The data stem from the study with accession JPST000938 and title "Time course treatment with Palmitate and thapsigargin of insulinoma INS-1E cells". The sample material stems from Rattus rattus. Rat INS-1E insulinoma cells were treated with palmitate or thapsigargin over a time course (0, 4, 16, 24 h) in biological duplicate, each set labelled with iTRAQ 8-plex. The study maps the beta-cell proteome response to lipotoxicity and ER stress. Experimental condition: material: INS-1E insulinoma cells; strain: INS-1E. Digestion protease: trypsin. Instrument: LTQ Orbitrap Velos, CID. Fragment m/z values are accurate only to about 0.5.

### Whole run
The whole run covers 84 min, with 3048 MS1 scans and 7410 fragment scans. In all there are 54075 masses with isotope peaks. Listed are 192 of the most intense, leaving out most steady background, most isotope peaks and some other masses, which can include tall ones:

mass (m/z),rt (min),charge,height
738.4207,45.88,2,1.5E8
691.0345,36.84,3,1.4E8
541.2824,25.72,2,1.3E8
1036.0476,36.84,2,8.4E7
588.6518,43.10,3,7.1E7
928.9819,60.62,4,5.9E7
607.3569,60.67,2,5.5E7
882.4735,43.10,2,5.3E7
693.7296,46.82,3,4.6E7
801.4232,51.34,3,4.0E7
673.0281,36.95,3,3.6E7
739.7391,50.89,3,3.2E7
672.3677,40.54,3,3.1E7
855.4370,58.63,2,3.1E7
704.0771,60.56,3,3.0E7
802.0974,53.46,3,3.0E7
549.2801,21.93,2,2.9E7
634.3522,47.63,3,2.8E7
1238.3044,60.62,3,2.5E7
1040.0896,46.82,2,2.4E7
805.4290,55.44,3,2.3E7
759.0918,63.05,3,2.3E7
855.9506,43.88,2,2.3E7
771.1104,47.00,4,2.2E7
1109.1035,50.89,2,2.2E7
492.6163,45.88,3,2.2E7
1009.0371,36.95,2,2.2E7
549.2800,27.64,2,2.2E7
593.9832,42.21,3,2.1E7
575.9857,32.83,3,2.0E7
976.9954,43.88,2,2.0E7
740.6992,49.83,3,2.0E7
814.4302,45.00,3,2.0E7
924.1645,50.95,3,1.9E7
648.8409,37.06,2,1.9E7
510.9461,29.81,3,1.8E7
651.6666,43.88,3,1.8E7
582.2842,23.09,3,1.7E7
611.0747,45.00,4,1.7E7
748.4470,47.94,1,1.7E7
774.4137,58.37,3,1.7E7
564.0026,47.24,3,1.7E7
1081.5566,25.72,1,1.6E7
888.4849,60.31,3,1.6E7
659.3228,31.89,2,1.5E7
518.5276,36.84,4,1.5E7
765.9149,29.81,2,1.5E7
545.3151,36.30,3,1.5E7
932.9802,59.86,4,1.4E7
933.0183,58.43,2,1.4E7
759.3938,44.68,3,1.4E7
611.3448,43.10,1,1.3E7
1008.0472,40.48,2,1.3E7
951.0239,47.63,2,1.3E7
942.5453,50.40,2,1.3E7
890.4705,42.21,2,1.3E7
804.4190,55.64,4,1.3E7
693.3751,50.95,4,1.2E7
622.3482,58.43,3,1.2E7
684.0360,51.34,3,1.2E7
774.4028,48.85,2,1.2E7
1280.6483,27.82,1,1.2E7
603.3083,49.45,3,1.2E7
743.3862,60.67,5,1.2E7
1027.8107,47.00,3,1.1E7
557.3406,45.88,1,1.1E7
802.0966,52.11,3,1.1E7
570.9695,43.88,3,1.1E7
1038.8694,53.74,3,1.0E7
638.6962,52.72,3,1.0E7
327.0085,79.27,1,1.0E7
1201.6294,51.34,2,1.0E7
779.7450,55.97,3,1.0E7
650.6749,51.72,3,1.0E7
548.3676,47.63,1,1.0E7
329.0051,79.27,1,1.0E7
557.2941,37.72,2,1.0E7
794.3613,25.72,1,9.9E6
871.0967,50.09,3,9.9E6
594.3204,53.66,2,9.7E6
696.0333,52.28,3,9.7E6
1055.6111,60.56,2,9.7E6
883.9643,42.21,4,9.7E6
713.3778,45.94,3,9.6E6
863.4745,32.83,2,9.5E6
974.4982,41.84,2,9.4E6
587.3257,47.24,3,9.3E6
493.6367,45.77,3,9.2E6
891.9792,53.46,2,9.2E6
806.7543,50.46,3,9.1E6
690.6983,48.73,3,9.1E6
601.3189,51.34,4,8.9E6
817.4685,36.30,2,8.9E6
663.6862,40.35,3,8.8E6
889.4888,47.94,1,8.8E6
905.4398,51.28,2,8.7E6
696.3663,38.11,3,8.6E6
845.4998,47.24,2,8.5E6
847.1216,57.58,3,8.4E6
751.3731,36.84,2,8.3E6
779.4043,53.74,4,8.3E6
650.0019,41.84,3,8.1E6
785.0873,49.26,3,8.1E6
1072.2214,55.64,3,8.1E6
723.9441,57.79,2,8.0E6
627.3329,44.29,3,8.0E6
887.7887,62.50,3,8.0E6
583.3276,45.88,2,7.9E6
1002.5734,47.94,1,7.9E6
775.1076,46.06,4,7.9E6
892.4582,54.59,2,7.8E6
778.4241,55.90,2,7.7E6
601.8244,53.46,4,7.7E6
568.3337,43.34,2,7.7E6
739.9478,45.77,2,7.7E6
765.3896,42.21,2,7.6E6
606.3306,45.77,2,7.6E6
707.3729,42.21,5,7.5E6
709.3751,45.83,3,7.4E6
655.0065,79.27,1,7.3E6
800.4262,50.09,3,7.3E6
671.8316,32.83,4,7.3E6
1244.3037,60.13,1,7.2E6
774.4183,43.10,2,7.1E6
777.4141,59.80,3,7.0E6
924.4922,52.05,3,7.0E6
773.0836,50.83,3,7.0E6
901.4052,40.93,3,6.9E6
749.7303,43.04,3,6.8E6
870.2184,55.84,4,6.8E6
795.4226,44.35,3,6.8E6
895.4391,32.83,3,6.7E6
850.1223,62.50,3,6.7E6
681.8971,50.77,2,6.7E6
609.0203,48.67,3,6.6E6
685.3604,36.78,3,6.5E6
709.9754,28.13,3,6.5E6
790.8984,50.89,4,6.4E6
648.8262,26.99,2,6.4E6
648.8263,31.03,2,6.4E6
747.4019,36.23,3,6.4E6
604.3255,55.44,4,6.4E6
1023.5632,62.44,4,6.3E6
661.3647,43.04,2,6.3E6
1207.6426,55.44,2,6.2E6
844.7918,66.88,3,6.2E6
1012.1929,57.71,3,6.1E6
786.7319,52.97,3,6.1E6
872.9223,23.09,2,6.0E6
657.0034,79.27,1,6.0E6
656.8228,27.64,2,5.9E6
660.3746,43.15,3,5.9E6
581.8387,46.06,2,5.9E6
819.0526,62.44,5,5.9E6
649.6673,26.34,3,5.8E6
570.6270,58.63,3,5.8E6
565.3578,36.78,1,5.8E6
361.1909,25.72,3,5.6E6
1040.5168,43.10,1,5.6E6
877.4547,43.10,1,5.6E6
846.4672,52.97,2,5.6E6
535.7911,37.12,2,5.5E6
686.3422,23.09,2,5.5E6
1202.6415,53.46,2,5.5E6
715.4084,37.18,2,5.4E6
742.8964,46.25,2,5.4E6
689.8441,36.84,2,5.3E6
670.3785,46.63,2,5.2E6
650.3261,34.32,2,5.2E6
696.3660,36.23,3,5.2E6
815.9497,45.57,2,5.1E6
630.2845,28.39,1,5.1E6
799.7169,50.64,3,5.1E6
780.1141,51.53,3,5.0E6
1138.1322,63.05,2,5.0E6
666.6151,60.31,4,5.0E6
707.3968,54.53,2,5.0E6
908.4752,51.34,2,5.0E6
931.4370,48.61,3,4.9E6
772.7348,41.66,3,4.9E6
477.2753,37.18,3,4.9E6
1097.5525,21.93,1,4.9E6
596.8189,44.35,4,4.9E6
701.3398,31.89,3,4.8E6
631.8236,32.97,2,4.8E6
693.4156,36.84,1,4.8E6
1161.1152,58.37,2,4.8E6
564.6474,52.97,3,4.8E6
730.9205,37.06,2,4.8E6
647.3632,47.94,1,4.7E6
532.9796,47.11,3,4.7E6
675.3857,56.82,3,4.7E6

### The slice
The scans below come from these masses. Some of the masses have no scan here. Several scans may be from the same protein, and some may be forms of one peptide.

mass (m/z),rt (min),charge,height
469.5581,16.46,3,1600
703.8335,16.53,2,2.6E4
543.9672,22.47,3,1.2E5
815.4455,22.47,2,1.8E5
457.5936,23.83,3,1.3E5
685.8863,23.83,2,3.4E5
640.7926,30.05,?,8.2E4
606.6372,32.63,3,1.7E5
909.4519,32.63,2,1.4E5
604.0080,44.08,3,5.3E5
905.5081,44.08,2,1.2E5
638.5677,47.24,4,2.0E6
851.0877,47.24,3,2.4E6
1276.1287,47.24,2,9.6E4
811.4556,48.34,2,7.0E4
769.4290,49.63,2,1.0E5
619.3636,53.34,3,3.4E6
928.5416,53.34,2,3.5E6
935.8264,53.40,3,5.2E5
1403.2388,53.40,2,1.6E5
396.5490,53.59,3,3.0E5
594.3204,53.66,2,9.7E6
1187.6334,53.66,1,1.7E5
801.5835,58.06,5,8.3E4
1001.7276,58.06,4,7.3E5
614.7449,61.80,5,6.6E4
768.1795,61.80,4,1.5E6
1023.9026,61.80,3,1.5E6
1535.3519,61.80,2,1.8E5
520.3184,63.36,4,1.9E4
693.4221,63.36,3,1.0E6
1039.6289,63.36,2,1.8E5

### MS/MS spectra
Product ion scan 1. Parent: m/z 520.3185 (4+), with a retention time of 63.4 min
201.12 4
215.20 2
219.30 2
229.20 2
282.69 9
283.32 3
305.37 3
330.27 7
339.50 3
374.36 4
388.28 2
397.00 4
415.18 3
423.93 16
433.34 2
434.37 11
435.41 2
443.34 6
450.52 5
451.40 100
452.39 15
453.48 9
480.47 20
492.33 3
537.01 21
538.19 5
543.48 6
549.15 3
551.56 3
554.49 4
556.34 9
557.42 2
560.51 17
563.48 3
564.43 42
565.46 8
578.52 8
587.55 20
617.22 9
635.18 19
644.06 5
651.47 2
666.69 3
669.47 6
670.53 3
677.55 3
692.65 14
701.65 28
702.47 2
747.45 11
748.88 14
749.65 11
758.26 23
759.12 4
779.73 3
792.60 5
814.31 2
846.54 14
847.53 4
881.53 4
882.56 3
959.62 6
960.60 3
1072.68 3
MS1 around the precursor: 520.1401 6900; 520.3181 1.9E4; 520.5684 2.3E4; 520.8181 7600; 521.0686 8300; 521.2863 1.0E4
Candidates, best first: {"[iTRAQ8plex]-ESPEVLLTLDILK[iTRAQ8plex]": "99%"}
From: Cytoplasmic dynein 1 heavy chain 1 (Dync1h1, P38650, Rattus norvegicus)
Peak identities:
mz,ion
451.40,y1 +K[iTRAQ8plex]
564.43,y2 +L
282.69,y2 2+
677.55,y3 +I
792.60,y4 +D
560.51,y7 2+ +LTL
617.22,y8 2+ +L
666.69,y9 2+ +V
779.73,y11 2+ +PE
434.37,b1 +[iTRAQ8plex]-E
747.45,b4 +SPE
846.54,b5 +V
423.93,b5 2+
959.62,b6 +L
480.47,b6 2+
1072.68,b7 +L
537.01,b7 2+
587.55,b8 2+ +T
644.06,b9 2+ +L
701.65,b10 2+ +D
758.26,b11 2+ +I
433.34,y1-H2O
635.18,b9-H2O 2+
692.65,b10-H2O 2+
435.41,b1 isotope
452.39,y1 isotope
565.46,y2 isotope
847.53,b5 isotope
960.60,b6 isotope

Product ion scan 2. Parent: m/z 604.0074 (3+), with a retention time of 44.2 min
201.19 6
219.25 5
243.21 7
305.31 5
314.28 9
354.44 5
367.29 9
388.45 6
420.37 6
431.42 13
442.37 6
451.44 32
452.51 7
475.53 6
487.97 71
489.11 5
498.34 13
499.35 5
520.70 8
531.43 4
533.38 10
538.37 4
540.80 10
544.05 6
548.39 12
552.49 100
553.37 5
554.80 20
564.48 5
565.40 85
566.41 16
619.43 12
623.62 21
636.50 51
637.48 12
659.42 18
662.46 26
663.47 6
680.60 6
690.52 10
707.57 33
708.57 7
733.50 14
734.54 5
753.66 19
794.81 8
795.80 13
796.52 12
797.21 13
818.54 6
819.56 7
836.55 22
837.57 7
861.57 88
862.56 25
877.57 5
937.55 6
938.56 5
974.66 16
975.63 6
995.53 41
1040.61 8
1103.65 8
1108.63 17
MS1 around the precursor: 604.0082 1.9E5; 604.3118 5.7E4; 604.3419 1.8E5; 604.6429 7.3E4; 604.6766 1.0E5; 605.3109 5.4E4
Candidates, best first: {"[iTRAQ8plex]-DLEAQIEAANK[iTRAQ8plex]": "99%"}
From: Myosin-10 (Myh10, Q9JLT0, Rattus norvegicus)
Peak identities:
mz,ion
451.44,y1 +K[iTRAQ8plex]
565.40,y2 +N
636.50,y3 +A
707.57,y4 +A
354.44,y4 2+
836.55,y5 +E
475.53,y6 2+ +I
420.37,b1 +[iTRAQ8plex]-D
533.38,b2 +L
662.46,b3 +E
733.50,b4 +A
367.29,b4 2+
861.57,b5 +Q
431.42,b5 2+
974.66,b6 +I
487.97,b6 2+
1103.65,b7 +E
552.49,b7 2+
623.62,b9 2+ +AA
680.60,b10 2+ +N
548.39,y2-NH3
619.43,y3-NH3
690.52,y4-NH3
818.54,y5-H2O
819.56,y5-NH3
452.51,y1 isotope
566.41,y2 isotope
637.48,y3 isotope
663.47,b3 isotope
708.57,y4 isotope
734.54,b4 isotope
837.57,y5 isotope
862.56,b5 isotope
975.63,b6 isotope

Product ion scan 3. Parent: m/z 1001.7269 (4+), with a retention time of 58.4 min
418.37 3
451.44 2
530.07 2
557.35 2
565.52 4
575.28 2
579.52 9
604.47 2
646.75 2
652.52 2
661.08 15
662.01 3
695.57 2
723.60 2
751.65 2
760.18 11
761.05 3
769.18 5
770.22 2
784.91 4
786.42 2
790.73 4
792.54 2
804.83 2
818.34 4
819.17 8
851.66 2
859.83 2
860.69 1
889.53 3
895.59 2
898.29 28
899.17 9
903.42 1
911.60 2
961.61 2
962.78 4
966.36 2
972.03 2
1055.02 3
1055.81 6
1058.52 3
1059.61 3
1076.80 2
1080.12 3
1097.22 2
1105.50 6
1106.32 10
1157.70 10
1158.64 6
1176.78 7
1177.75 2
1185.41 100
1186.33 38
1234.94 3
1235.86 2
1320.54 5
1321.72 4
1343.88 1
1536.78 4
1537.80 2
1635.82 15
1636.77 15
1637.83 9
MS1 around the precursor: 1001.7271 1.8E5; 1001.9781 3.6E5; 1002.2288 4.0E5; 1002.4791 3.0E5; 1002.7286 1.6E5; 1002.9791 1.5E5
Candidates, best first: {"[iTRAQ8plex]-IGEFC[Carbamidomethyl]M[Oxidation]VYSEVPNFSEPNPEYNTQQASNK[iTRAQ8plex]": "99%"}
From: SOSS complex subunit B1 (Nabp2, Q3SWT1, Rattus norvegicus)
Peak identities:
mz,ion
565.52,y2 +NK[iTRAQ8plex]
652.52,y3 +S
723.60,y4 +A
851.66,y5 +Q
792.54,y11 2+
898.29,y13 2+ +PN
962.78,y14 2+ +E
1185.41,y18 2+
1234.94,y19 2+ +V
418.37,b1 +[iTRAQ8plex]-I
1058.52,b6
1157.70,b7 +V
579.52,b7 2+
1320.54,b8 +Y
661.08,b8 2+
1536.78,b10 +SE
1635.82,b11 +V
1105.50,b16 2+
1158.64,b7 isotope
1321.72,b8 isotope
1537.80,b10 isotope
1636.77,b11 isotope

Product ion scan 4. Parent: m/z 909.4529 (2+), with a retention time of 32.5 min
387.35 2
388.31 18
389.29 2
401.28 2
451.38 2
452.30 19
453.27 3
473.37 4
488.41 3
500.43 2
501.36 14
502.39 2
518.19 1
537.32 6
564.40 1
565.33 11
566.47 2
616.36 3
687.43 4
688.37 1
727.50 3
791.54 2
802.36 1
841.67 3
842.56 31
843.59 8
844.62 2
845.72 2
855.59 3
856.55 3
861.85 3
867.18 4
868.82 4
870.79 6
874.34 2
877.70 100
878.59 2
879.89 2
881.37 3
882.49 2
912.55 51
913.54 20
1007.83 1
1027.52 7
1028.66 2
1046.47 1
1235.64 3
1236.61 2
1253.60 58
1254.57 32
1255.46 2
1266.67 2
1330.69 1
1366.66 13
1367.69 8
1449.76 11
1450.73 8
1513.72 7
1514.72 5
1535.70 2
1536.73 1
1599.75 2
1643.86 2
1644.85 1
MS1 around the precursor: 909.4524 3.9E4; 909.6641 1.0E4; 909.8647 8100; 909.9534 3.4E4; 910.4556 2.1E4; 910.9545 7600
Candidates, best first: {"[iTRAQ8plex]-M[Oxidation]IPEDGPAAQSPER": "99%"}
From: 2-oxoglutarate dehydrogenase-like, mitochondrial (Ogdhl, D3ZQD3, Rattus norvegicus)
Peak identities:
mz,ion
401.28,y3 +PER
488.41,y4 +S
616.36,y5 +Q
687.43,y6 +A
855.59,y8 +PA
912.55,y9 +G
1027.52,y10 +D
1253.60,y12 +PE
1366.66,y13 +I
452.30,b1 +[iTRAQ8plex]-M[Oxidation]
565.33,b2 +I
791.54,b4 +PE
1330.69,b10
1643.86,b13 +SPE
1235.64,y12-H2O
537.32,a2
453.27,b1 isotope
566.47,b2 isotope
688.37,y6 isotope
913.54,y9 isotope
1028.66,y10 isotope
1254.57,y12 isotope
1367.69,y13 isotope
1644.85,b13 isotope

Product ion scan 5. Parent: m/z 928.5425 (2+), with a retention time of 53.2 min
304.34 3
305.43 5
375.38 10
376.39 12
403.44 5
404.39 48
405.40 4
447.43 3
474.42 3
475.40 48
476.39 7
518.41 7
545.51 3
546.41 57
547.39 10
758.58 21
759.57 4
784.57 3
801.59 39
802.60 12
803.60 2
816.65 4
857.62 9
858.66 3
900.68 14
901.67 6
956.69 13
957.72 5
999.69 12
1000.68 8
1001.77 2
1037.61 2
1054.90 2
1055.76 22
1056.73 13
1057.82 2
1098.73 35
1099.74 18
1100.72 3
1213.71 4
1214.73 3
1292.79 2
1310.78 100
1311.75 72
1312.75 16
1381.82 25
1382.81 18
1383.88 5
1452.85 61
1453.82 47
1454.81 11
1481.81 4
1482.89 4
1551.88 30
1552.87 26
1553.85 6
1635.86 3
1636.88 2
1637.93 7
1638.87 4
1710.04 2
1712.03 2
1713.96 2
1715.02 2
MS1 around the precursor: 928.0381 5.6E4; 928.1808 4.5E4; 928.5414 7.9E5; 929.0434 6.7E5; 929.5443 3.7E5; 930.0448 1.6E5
Candidates, best first: {"[iTRAQ8plex]-VAAPDVVVPTLDTVR": "99%"}
From: Cytoplasmic dynein 1 heavy chain 1 (Dync1h1, P38650, Rattus norvegicus)
Peak identities:
mz,ion
375.38,y3 +TVR
801.59,y7
900.68,y8 +V
999.69,y9 +V
1098.73,y10 +V
1213.71,y11 +D
1310.78,y12 +P
1381.82,y13 +A
1452.85,y14 +A
404.39,b1 +[iTRAQ8plex]-V
475.40,b2 +A
546.41,b3 +A
758.58,b5 +PD
857.62,b6 +V
956.69,b7 +V
1055.76,b8 +V
1481.81,b12
784.57,y7-NH3
1292.79,y12-H2O
376.39,a1
447.43,a2
518.41,a3
405.40,b1 isotope
476.39,b2 isotope
547.39,b3 isotope
759.57,b5 isotope
802.60,y7 isotope
858.66,b6 isotope
901.67,y8 isotope
957.72,b7 isotope
1000.68,y9 isotope
1056.73,b8 isotope
1099.74,y10 isotope
1214.73,y11 isotope
1311.75,y12 isotope
1382.81,y13 isotope
1453.82,y14 isotope
1482.89,b12 isotope

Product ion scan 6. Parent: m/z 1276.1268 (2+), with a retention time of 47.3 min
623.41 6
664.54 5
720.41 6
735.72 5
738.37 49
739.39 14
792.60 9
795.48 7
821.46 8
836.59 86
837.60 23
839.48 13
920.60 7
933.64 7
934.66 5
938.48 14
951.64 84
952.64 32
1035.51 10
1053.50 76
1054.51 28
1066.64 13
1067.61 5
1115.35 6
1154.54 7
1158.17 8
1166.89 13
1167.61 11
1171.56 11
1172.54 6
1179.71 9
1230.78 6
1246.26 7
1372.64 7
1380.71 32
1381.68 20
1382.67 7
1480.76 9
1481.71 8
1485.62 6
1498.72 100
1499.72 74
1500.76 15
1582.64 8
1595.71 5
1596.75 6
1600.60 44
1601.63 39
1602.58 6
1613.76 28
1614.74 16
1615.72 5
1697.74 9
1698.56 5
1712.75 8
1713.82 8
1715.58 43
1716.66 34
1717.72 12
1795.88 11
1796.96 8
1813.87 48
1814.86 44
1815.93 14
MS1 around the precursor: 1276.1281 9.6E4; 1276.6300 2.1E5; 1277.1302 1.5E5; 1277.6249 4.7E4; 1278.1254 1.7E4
Candidates, best first: {"[iTRAQ8plex]-SAC[Carbamidomethyl]DTVDTW[Dioxidation]LDDTAK[iTRAQ8plex]GR": "90%"}
From: Cytoplasmic dynein 1 heavy chain 1 (Dync1h1, P38650, Rattus norvegicus)
Peak identities:
mz,ion
664.54,y3 +K[iTRAQ8plex]GR
735.72,y4 +A
836.59,y5 +T
951.64,y6 +D
1066.64,y7 +D
1179.71,y8 +L
1498.72,y10 +TW[Dioxidation]
1613.76,y11 +D
1712.75,y12 +V
1813.87,y13 +T
623.41,b3 +[iTRAQ8plex]-SAC[Carbamidomethyl]
738.37,b4 +D
839.48,b5 +T
938.48,b6 +V
1053.50,b7 +D
1154.54,b8 +T
1372.64,b9 +W[Dioxidation]
1485.62,b10 +L
1600.60,b11 +D
1715.58,b12 +D
933.64,y6-H2O
1480.76,y10-H2O
1595.71,y11-H2O
1596.75,y11-NH3
1795.88,y13-H2O
720.41,b4-H2O
821.46,b5-H2O
920.60,b6-H2O
1035.51,b7-H2O
1582.64,b11-H2O
1697.74,b12-H2O
739.39,b4 isotope
837.60,y5 isotope
952.64,y6 isotope
1054.51,b7 isotope
1067.61,y7 isotope
1499.72,y10 isotope
1601.63,b11 isotope
1614.74,y11 isotope
1698.56,b12-H2O isotope
1713.82,y12 isotope
1716.66,b12 isotope
1814.86,y13 isotope

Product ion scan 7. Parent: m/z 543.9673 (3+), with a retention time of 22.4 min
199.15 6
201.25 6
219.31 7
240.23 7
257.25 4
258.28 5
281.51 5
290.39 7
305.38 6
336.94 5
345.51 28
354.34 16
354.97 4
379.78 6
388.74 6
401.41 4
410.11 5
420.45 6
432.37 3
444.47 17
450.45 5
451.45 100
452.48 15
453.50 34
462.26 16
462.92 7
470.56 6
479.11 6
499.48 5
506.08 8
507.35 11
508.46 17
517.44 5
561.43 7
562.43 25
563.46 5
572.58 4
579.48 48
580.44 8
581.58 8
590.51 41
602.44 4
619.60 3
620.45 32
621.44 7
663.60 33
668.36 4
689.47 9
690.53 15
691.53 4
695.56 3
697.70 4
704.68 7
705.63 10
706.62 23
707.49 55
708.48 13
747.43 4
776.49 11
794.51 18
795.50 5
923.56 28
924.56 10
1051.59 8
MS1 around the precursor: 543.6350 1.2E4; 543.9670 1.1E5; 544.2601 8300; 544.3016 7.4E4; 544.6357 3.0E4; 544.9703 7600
Candidates, best first: {"[iTRAQ8plex]-N[Deamidated]SLSSEQQK[iTRAQ8plex]": "95%"}
From: Lysophospholipid acyltransferase 5 (Lpcat3, Q5FVN0, Rattus norvegicus)
Peak identities:
mz,ion
451.45,y1 +K[iTRAQ8plex]
579.48,y2 +Q
290.39,y2 2+
506.08,y6 2+
420.45,b1 +[iTRAQ8plex]-N[Deamidated]
507.35,b2 +S
620.45,b3 +L
794.51,b5 +SS
1051.59,b7 +EQ
590.51,b8 2+ +Q
561.43,y2-H2O
690.53,y3-NH3
602.44,b3-H2O
776.49,b5-H2O
354.34,b4 2+ or y3 2+
453.50,b6-H2O 2+ or y5-H2O 2+
462.26,y5 2+ or b6 2+
562.43,y7 2+ or y2-NH3
689.47,y3-H2O or b4-H2O
707.49,y3 or b4
923.56,y5 or b6
452.48,y1 isotope
580.44,y2 isotope
621.44,b3 isotope
691.53,y3-NH3 isotope
795.50,b5 isotope

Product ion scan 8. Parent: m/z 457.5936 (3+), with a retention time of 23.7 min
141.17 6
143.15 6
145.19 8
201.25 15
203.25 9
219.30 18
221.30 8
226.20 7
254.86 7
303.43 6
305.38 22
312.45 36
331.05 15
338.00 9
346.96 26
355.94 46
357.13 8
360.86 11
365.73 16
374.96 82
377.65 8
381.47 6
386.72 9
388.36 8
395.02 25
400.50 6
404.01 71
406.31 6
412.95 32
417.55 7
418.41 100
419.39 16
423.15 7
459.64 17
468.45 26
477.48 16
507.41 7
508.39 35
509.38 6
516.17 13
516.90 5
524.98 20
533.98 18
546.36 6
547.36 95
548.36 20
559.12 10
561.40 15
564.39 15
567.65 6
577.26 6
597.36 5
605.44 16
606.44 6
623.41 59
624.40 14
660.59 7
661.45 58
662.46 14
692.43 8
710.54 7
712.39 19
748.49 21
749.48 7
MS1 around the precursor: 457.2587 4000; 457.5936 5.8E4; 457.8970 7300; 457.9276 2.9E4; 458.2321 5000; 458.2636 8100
Candidates, best first: {"[iTRAQ8plex]-LENSN[Deamidated]GK[iTRAQ8plex]": "95%"}
From: LUC7-like (Luc7l1, G3V9R0, Rattus norvegicus)
Peak identities:
mz,ion
226.20,y1 2+ +K[iTRAQ8plex]
508.39,y2 +G
254.86,y2 2+
623.41,y3 +N[Deamidated]
312.45,y3 2+
710.54,y4 +S
355.94,y4 2+
412.95,y5 2+ +N
477.48,y6 2+ +E
418.41,b1 +[iTRAQ8plex]-L
547.36,b2 +E
661.45,b3 +N
748.49,b4 +S
374.96,b4 2+
605.44,y3-H2O
692.43,y4-H2O
468.45,y6-H2O 2+
365.73,b4-H2O 2+
419.39,b1 isotope
509.38,y2 isotope
548.36,b2 isotope
624.40,y3 isotope
662.46,b3 isotope
749.48,b4 isotope

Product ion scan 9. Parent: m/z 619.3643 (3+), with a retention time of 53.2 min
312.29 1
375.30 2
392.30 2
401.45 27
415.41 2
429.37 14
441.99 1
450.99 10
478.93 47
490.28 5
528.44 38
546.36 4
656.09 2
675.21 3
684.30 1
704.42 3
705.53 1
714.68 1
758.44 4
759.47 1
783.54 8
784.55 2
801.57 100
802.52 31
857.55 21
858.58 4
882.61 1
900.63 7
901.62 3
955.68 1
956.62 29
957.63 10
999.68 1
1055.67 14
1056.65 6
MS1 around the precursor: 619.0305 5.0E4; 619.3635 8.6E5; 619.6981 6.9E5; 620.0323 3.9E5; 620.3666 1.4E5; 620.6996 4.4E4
Same neutral mass as scan 5, at another charge and at about the same time. Shared peaks include scan 5's b5, b6, b7, b8, y3, y7, y8 and y9.
Candidates, best first: {"[iTRAQ8plex]-VAAPDVVVPTLDTVR": "99%"}
From: Cytoplasmic dynein 1 heavy chain 1 (Dync1h1, P38650, Rattus norvegicus)
Peak identities:
mz,ion
375.30,y3 +TVR
490.28,y4 +D
704.42,y6 +TL
801.57,y7 +P
401.45,y7 2+
900.63,y8 +V
450.99,y8 2+
999.68,y9 +V
546.36,b3 +[iTRAQ8plex]-VAA
758.44,b5 +PD
857.55,b6 +V
429.37,b6 2+
956.62,b7 +V
478.93,b7 2+
1055.67,b8 +V
528.44,b8 2+
392.30,y7-H2O 2+
705.53,y6 isotope
759.47,b5 isotope
802.52,y7 isotope
858.58,b6 isotope
901.62,y8 isotope
957.63,b7 isotope
1056.65,b8 isotope

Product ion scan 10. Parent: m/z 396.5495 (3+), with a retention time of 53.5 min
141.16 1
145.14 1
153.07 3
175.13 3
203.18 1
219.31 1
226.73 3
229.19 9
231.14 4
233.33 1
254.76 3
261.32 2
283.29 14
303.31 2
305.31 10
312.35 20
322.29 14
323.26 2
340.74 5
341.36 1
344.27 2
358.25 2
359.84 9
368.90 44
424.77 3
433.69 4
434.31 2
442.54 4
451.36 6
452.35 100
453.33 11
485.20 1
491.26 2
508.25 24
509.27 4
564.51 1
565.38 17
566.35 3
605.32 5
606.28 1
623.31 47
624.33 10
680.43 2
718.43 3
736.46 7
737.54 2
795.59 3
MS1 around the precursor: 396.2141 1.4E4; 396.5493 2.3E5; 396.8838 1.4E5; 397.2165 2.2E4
Candidates, best first: {"[iTRAQ8plex]-FLDDAFR": "99%"}
From: Cytoplasmic dynein 1 heavy chain 1 (Dync1h1, P38650, Rattus norvegicus)
Peak identities:
mz,ion
175.13,y1 +R
322.29,y2 +F
508.25,y4 +DA
254.76,y4 2+
623.31,y5 +D
312.35,y5 2+
736.46,y6 +L
368.90,y6 2+
452.35,b1 +[iTRAQ8plex]-F
565.38,b2 +L
283.29,b2 2+
680.43,b3 +D
795.59,b4 +D
433.69,b5 2+ +A
491.26,y4-NH3
605.32,y5-H2O
303.31,y5-H2O 2+
718.43,y6-H2O
359.84,y6-H2O 2+
424.77,b5-H2O 2+
453.33,b1 isotope
509.27,y4 isotope
566.35,b2 isotope
606.28,y5-H2O isotope
624.33,y5 isotope
737.54,y6 isotope

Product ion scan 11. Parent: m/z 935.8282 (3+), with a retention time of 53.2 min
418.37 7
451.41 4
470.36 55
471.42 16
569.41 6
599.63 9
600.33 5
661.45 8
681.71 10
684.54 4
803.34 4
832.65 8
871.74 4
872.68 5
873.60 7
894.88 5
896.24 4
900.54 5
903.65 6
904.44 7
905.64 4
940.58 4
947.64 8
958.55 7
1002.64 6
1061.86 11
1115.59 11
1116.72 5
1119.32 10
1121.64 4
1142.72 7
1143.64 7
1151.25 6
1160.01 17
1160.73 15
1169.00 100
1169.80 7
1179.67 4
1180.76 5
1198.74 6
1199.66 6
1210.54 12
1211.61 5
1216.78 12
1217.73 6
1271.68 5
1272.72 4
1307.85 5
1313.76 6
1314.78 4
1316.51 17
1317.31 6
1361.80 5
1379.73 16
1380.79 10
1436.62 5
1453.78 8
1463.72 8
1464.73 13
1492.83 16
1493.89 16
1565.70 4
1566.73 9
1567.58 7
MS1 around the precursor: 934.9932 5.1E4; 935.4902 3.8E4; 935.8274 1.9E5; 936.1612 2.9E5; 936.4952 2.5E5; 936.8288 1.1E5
Candidates, best first: {"[iTRAQ8plex]-QAQLQELTYLNGGSENADVPVVR": "99%"}
From: KH domain-containing, RNA-binding, signal transduction-associated protein 3 (Khdrbs3, Q9JLP1, Rattus norvegicus)
Peak identities:
mz,ion
470.36,y4
569.41,y5 +V
684.54,y6 +D
600.33,y12 2+
1313.76,y13 +N
873.60,b5
1002.64,b6 +E
1115.59,b7 +L
1216.78,b8 +T
1379.73,b9 +Y
1492.83,b10 +L
832.65,b12 2+ +NG
904.44,b14 2+ +GS
1061.86,b17 2+ +ENA
1119.32,b18 2+ +D
1169.00,b19 2+ +V
1316.51,b22 2+ +PVV
1198.74,b8-H2O
1361.80,b9-H2O
471.42,y4 isotope
1116.72,b7 isotope
1217.73,b8 isotope
1314.78,y13 isotope
1380.79,b9 isotope
1493.89,b10 isotope

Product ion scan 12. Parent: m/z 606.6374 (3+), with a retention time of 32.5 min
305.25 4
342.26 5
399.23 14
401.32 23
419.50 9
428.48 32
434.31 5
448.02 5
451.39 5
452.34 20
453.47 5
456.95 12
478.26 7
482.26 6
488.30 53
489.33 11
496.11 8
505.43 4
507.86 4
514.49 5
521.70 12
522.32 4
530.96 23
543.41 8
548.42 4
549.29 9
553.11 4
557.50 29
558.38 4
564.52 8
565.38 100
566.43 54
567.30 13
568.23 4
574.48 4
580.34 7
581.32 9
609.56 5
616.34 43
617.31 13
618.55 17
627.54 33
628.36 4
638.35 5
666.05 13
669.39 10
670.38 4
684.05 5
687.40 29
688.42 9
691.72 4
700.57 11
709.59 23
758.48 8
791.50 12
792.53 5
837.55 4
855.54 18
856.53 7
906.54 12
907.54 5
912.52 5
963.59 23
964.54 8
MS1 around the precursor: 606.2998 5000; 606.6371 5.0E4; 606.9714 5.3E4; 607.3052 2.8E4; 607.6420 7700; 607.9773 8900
Same neutral mass as scan 4, at another charge and at about the same time. Recurring here: that scan's b2, b4, y3, y4, y5, y6, y8 and y9.
Candidates, best first: {"[iTRAQ8plex]-M[Oxidation]IPEDGPAAQSPER": "99%"}
From: 2-oxoglutarate dehydrogenase-like, mitochondrial (Ogdhl, D3ZQD3, Rattus norvegicus)
Peak identities:
mz,ion
401.32,y3 +PER
488.30,y4 +S
616.34,y5 +Q
687.40,y6 +A
758.48,y7 +A
855.54,y8 +P
428.48,y8 2+
912.52,y9 +G
456.95,y9 2+
514.49,y10 2+ +D
627.54,y12 2+ +PE
684.05,y13 2+ +I
452.34,b1 +[iTRAQ8plex]-M[Oxidation]
565.38,b2 +I
791.50,b4 +PE
906.54,b5 +D
963.59,b6 +G
530.96,b7 2+ +P
666.05,b10 2+ +AAQ
709.59,b11 2+ +S
669.39,y6-H2O
618.55,y12-H2O 2+
557.50,b8-H2O 2+
700.57,b11-H2O 2+
453.47,b1 isotope
489.33,y4 isotope
617.31,y5 isotope
688.42,y6 isotope
792.53,b4 isotope
856.53,y8 isotope
907.54,b5 isotope
964.54,b6 isotope

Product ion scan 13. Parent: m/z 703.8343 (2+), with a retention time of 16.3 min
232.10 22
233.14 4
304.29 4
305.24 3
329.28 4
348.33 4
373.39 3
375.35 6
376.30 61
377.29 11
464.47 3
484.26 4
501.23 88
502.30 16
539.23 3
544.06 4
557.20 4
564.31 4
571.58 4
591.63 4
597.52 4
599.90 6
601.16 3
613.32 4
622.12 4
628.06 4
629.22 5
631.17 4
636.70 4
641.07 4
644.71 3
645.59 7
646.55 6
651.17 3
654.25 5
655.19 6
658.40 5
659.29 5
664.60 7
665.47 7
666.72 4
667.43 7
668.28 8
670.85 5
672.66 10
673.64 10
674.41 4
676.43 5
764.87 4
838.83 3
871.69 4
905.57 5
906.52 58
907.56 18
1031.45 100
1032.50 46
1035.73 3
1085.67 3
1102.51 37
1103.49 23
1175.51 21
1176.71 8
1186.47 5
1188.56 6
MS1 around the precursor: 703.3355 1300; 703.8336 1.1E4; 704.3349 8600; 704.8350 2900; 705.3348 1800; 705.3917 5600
Candidates, best first: {"[iTRAQ8plex]-APAC[Carbamidomethyl]SDGPDGR": "90%"}
From: A-kinase anchor protein 13 (Akap13, F1M3G7, Rattus norvegicus)
Peak identities:
mz,ion
232.10,y2 +GR
501.23,y5 +GPD
1031.45,y10
376.30,b1 +[iTRAQ8plex]-A
906.52,b6
1175.51,b9 +GPD
484.26,y5-NH3
348.33,a1
676.43,a4
377.29,b1 isotope
502.30,y5 isotope
907.56,b6 isotope
1032.50,y10 isotope

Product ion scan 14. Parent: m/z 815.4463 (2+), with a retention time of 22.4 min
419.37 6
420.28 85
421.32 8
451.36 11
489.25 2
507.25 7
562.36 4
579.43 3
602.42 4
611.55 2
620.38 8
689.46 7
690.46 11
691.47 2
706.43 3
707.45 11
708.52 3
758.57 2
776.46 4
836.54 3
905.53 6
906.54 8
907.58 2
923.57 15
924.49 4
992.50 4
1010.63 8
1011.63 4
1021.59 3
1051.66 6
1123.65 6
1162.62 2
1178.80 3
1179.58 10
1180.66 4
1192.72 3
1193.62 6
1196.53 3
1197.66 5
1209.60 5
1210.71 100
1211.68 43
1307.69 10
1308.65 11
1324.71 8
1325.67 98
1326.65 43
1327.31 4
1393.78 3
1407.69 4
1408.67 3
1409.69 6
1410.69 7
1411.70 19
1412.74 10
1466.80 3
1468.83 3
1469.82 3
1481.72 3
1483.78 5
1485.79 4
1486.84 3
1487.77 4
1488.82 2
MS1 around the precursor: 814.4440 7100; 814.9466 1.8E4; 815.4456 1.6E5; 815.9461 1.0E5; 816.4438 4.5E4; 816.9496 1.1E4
The same neutral mass as scan 7, in a different charge state and at about the same time. The peaks in common include that scan's b1, b2, b3, b7, y1 and y2.
Candidates, best first: {"[iTRAQ8plex]-N[Deamidated]SLSSEQQK[iTRAQ8plex]": "99%"}
From: Lysophospholipid acyltransferase 5 (Lpcat3, Q5FVN0, Rattus norvegicus)
Peak identities:
mz,ion
451.36,y1 +K[iTRAQ8plex]
579.43,y2 +Q
836.54,y4 +EQ
923.57,y5 +S
1010.63,y6 +S
1123.65,y7 +L
1210.71,y8 +S
420.28,b1 +[iTRAQ8plex]-N[Deamidated]
507.25,b2 +S
620.38,b3 +L
1051.66,b7
1179.58,b8 +Q
992.50,y6-H2O
1192.72,y8-H2O
1193.62,y8-NH3
489.25,b2-H2O
602.42,b3-H2O
776.46,b5-H2O
1162.62,b8-NH3
690.46,y3-NH3 or b4-NH3
707.45,y3 or b4
906.54,y5-NH3 or b6-NH3
421.32,b1 isotope
924.49,y5 isotope
1011.63,y6 isotope
1180.66,b8 isotope
1211.68,y8 isotope

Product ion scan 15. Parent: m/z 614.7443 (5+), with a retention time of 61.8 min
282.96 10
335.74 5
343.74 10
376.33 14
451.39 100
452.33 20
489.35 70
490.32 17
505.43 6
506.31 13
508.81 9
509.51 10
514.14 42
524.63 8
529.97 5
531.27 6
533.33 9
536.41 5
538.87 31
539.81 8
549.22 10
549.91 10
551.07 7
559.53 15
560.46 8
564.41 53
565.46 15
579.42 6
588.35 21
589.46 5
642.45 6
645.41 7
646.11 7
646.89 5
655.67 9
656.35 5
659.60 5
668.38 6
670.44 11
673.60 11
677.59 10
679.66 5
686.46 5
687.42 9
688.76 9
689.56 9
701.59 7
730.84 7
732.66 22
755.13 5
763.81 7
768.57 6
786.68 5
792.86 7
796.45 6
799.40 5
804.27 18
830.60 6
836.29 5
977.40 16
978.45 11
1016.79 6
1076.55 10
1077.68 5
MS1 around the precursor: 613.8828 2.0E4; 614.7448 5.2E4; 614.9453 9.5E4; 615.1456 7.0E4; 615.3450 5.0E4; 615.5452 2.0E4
Candidates, best first: {"[iTRAQ8plex]-ALPDM[Oxidation]EVVGLNFSSATTPELLLK[iTRAQ8plex]": "99%"}
From: Cytoplasmic dynein 1 heavy chain 1 (Dync1h1, P38650, Rattus norvegicus)
Peak identities:
mz,ion
451.39,y1 +K[iTRAQ8plex]
564.41,y2 +L
282.96,y2 2+
677.59,y3 +L
1016.79,y6 +PEL
508.81,y6 2+
559.53,y7 2+ +T
645.41,y9 2+ +AT
732.66,y11 2+ +SS
376.33,b1 +[iTRAQ8plex]-A
489.35,b2 +L
701.59,b4 +PD
1076.55,b7 +M[Oxidation]EV
538.87,b7 2+
804.27,b12 2+
977.40,b6 or b16 2+
452.33,y1 isotope
490.32,b2 isotope
565.46,y2 isotope
1077.68,b7 isotope

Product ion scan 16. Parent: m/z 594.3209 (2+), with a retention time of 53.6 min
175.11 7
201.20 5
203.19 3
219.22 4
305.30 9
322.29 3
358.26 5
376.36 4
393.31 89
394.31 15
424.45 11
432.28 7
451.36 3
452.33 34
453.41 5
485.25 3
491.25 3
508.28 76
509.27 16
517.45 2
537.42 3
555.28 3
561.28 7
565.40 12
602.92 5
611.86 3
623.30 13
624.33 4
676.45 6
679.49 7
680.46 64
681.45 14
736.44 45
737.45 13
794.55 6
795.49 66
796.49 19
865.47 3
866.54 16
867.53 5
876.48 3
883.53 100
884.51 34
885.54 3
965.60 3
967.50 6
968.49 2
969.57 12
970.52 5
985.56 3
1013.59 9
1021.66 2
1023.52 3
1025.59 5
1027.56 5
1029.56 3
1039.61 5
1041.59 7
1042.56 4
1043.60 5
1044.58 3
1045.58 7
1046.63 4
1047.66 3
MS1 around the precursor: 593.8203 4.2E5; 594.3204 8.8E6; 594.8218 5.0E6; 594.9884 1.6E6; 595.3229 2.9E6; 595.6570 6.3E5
Same neutral mass as scan 10, at another charge and at about the same time. The peaks in common include scan 10's b2, b3, b4, y1, y2, y4, y5 and y6.
Candidates, best first: {"[iTRAQ8plex]-FLDDAFR": "99%"}
From: Cytoplasmic dynein 1 heavy chain 1 (Dync1h1, P38650, Rattus norvegicus)
Peak identities:
mz,ion
175.11,y1 +R
322.29,y2 +F
393.31,y3 +A
508.28,y4 +D
623.30,y5 +D
736.44,y6 +L
452.33,b1 +[iTRAQ8plex]-F
565.40,b2 +L
680.46,b3 +D
795.49,b4 +D
866.54,b5 +A
1013.59,b6 +F
305.30,y2-NH3
491.25,y4-NH3
424.45,a1
537.42,a2
985.56,a6
394.31,y3 isotope
453.41,b1 isotope
509.27,y4 isotope
624.33,y5 isotope
681.45,b3 isotope
737.45,y6 isotope
796.49,b4 isotope
867.53,b5 isotope

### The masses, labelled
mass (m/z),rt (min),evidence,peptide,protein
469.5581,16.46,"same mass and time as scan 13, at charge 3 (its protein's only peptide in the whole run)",[iTRAQ8plex]-APAC[Carbamidomethyl]SDGPDGR,Akap13 (rests on one peptide)
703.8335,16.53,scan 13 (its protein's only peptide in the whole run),[iTRAQ8plex]-APAC[Carbamidomethyl]SDGPDGR,Akap13 (rests on one peptide)
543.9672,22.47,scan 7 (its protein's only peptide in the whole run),[iTRAQ8plex]-N[Deamidated]SLSSEQQK[iTRAQ8plex],Lpcat3 (rests on one peptide)
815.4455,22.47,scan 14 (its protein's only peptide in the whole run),[iTRAQ8plex]-N[Deamidated]SLSSEQQK[iTRAQ8plex],Lpcat3 (rests on one peptide)
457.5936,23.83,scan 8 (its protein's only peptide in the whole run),[iTRAQ8plex]-LENSN[Deamidated]GK[iTRAQ8plex],Luc7l1 (rests on one peptide)
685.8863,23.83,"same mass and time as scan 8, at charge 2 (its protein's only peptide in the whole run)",[iTRAQ8plex]-LENSN[Deamidated]GK[iTRAQ8plex],Luc7l1 (rests on one peptide)
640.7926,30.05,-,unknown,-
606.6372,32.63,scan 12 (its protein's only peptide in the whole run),[iTRAQ8plex]-M[Oxidation]IPEDGPAAQSPER,Ogdhl (rests on one peptide)
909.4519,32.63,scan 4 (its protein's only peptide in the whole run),[iTRAQ8plex]-M[Oxidation]IPEDGPAAQSPER,Ogdhl (rests on one peptide)
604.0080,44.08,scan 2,[iTRAQ8plex]-DLEAQIEAANK[iTRAQ8plex],Myh10
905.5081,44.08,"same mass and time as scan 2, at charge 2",[iTRAQ8plex]-DLEAQIEAANK[iTRAQ8plex],Myh10
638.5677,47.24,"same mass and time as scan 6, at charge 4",[iTRAQ8plex]-SAC[Carbamidomethyl]DTVDTW[Dioxidation]LDDTAK[iTRAQ8plex]GR,Dync1h1
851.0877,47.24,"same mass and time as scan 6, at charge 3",[iTRAQ8plex]-SAC[Carbamidomethyl]DTVDTW[Dioxidation]LDDTAK[iTRAQ8plex]GR,Dync1h1
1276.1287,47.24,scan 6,[iTRAQ8plex]-SAC[Carbamidomethyl]DTVDTW[Dioxidation]LDDTAK[iTRAQ8plex]GR,Dync1h1
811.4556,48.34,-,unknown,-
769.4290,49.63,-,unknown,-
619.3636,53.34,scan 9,[iTRAQ8plex]-VAAPDVVVPTLDTVR,Dync1h1
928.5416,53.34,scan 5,[iTRAQ8plex]-VAAPDVVVPTLDTVR,Dync1h1
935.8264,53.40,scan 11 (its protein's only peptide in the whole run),[iTRAQ8plex]-QAQLQELTYLNGGSENADVPVVR,Khdrbs3 (rests on one peptide)
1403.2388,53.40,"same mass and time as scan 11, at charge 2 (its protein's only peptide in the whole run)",[iTRAQ8plex]-QAQLQELTYLNGGSENADVPVVR,Khdrbs3 (rests on one peptide)
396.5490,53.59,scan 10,[iTRAQ8plex]-FLDDAFR,Dync1h1
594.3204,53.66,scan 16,[iTRAQ8plex]-FLDDAFR,Dync1h1
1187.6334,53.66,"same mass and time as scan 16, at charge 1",[iTRAQ8plex]-FLDDAFR,Dync1h1
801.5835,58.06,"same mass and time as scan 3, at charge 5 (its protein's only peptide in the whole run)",[iTRAQ8plex]-IGEFC[Carbamidomethyl]M[Oxidation]VYSEVPNFSEPNPEYNTQQASNK[iTRAQ8plex],Nabp2 (rests on one peptide)
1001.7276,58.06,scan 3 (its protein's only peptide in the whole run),[iTRAQ8plex]-IGEFC[Carbamidomethyl]M[Oxidation]VYSEVPNFSEPNPEYNTQQASNK[iTRAQ8plex],Nabp2 (rests on one peptide)
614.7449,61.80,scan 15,[iTRAQ8plex]-ALPDM[Oxidation]EVVGLNFSSATTPELLLK[iTRAQ8plex],Dync1h1
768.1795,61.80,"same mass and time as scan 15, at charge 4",[iTRAQ8plex]-ALPDM[Oxidation]EVVGLNFSSATTPELLLK[iTRAQ8plex],Dync1h1
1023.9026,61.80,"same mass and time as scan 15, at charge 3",[iTRAQ8plex]-ALPDM[Oxidation]EVVGLNFSSATTPELLLK[iTRAQ8plex],Dync1h1
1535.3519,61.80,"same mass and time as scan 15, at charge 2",[iTRAQ8plex]-ALPDM[Oxidation]EVVGLNFSSATTPELLLK[iTRAQ8plex],Dync1h1
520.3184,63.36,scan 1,[iTRAQ8plex]-ESPEVLLTLDILK[iTRAQ8plex],Dync1h1
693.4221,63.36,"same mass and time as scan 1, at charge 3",[iTRAQ8plex]-ESPEVLLTLDILK[iTRAQ8plex],Dync1h1
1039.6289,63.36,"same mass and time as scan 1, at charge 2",[iTRAQ8plex]-ESPEVLLTLDILK[iTRAQ8plex],Dync1h1

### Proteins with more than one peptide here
- Scans 1, 5, 6, 9, 10, 15 and 16: 5 peptides of Cytoplasmic dynein 1 heavy chain 1 (Dync1h1, P38650, Rattus norvegicus). These scans cover residues 291-303, 2560-2574, 2609-2631, 3612-3618 and 4212-4228 of its 4644 residues.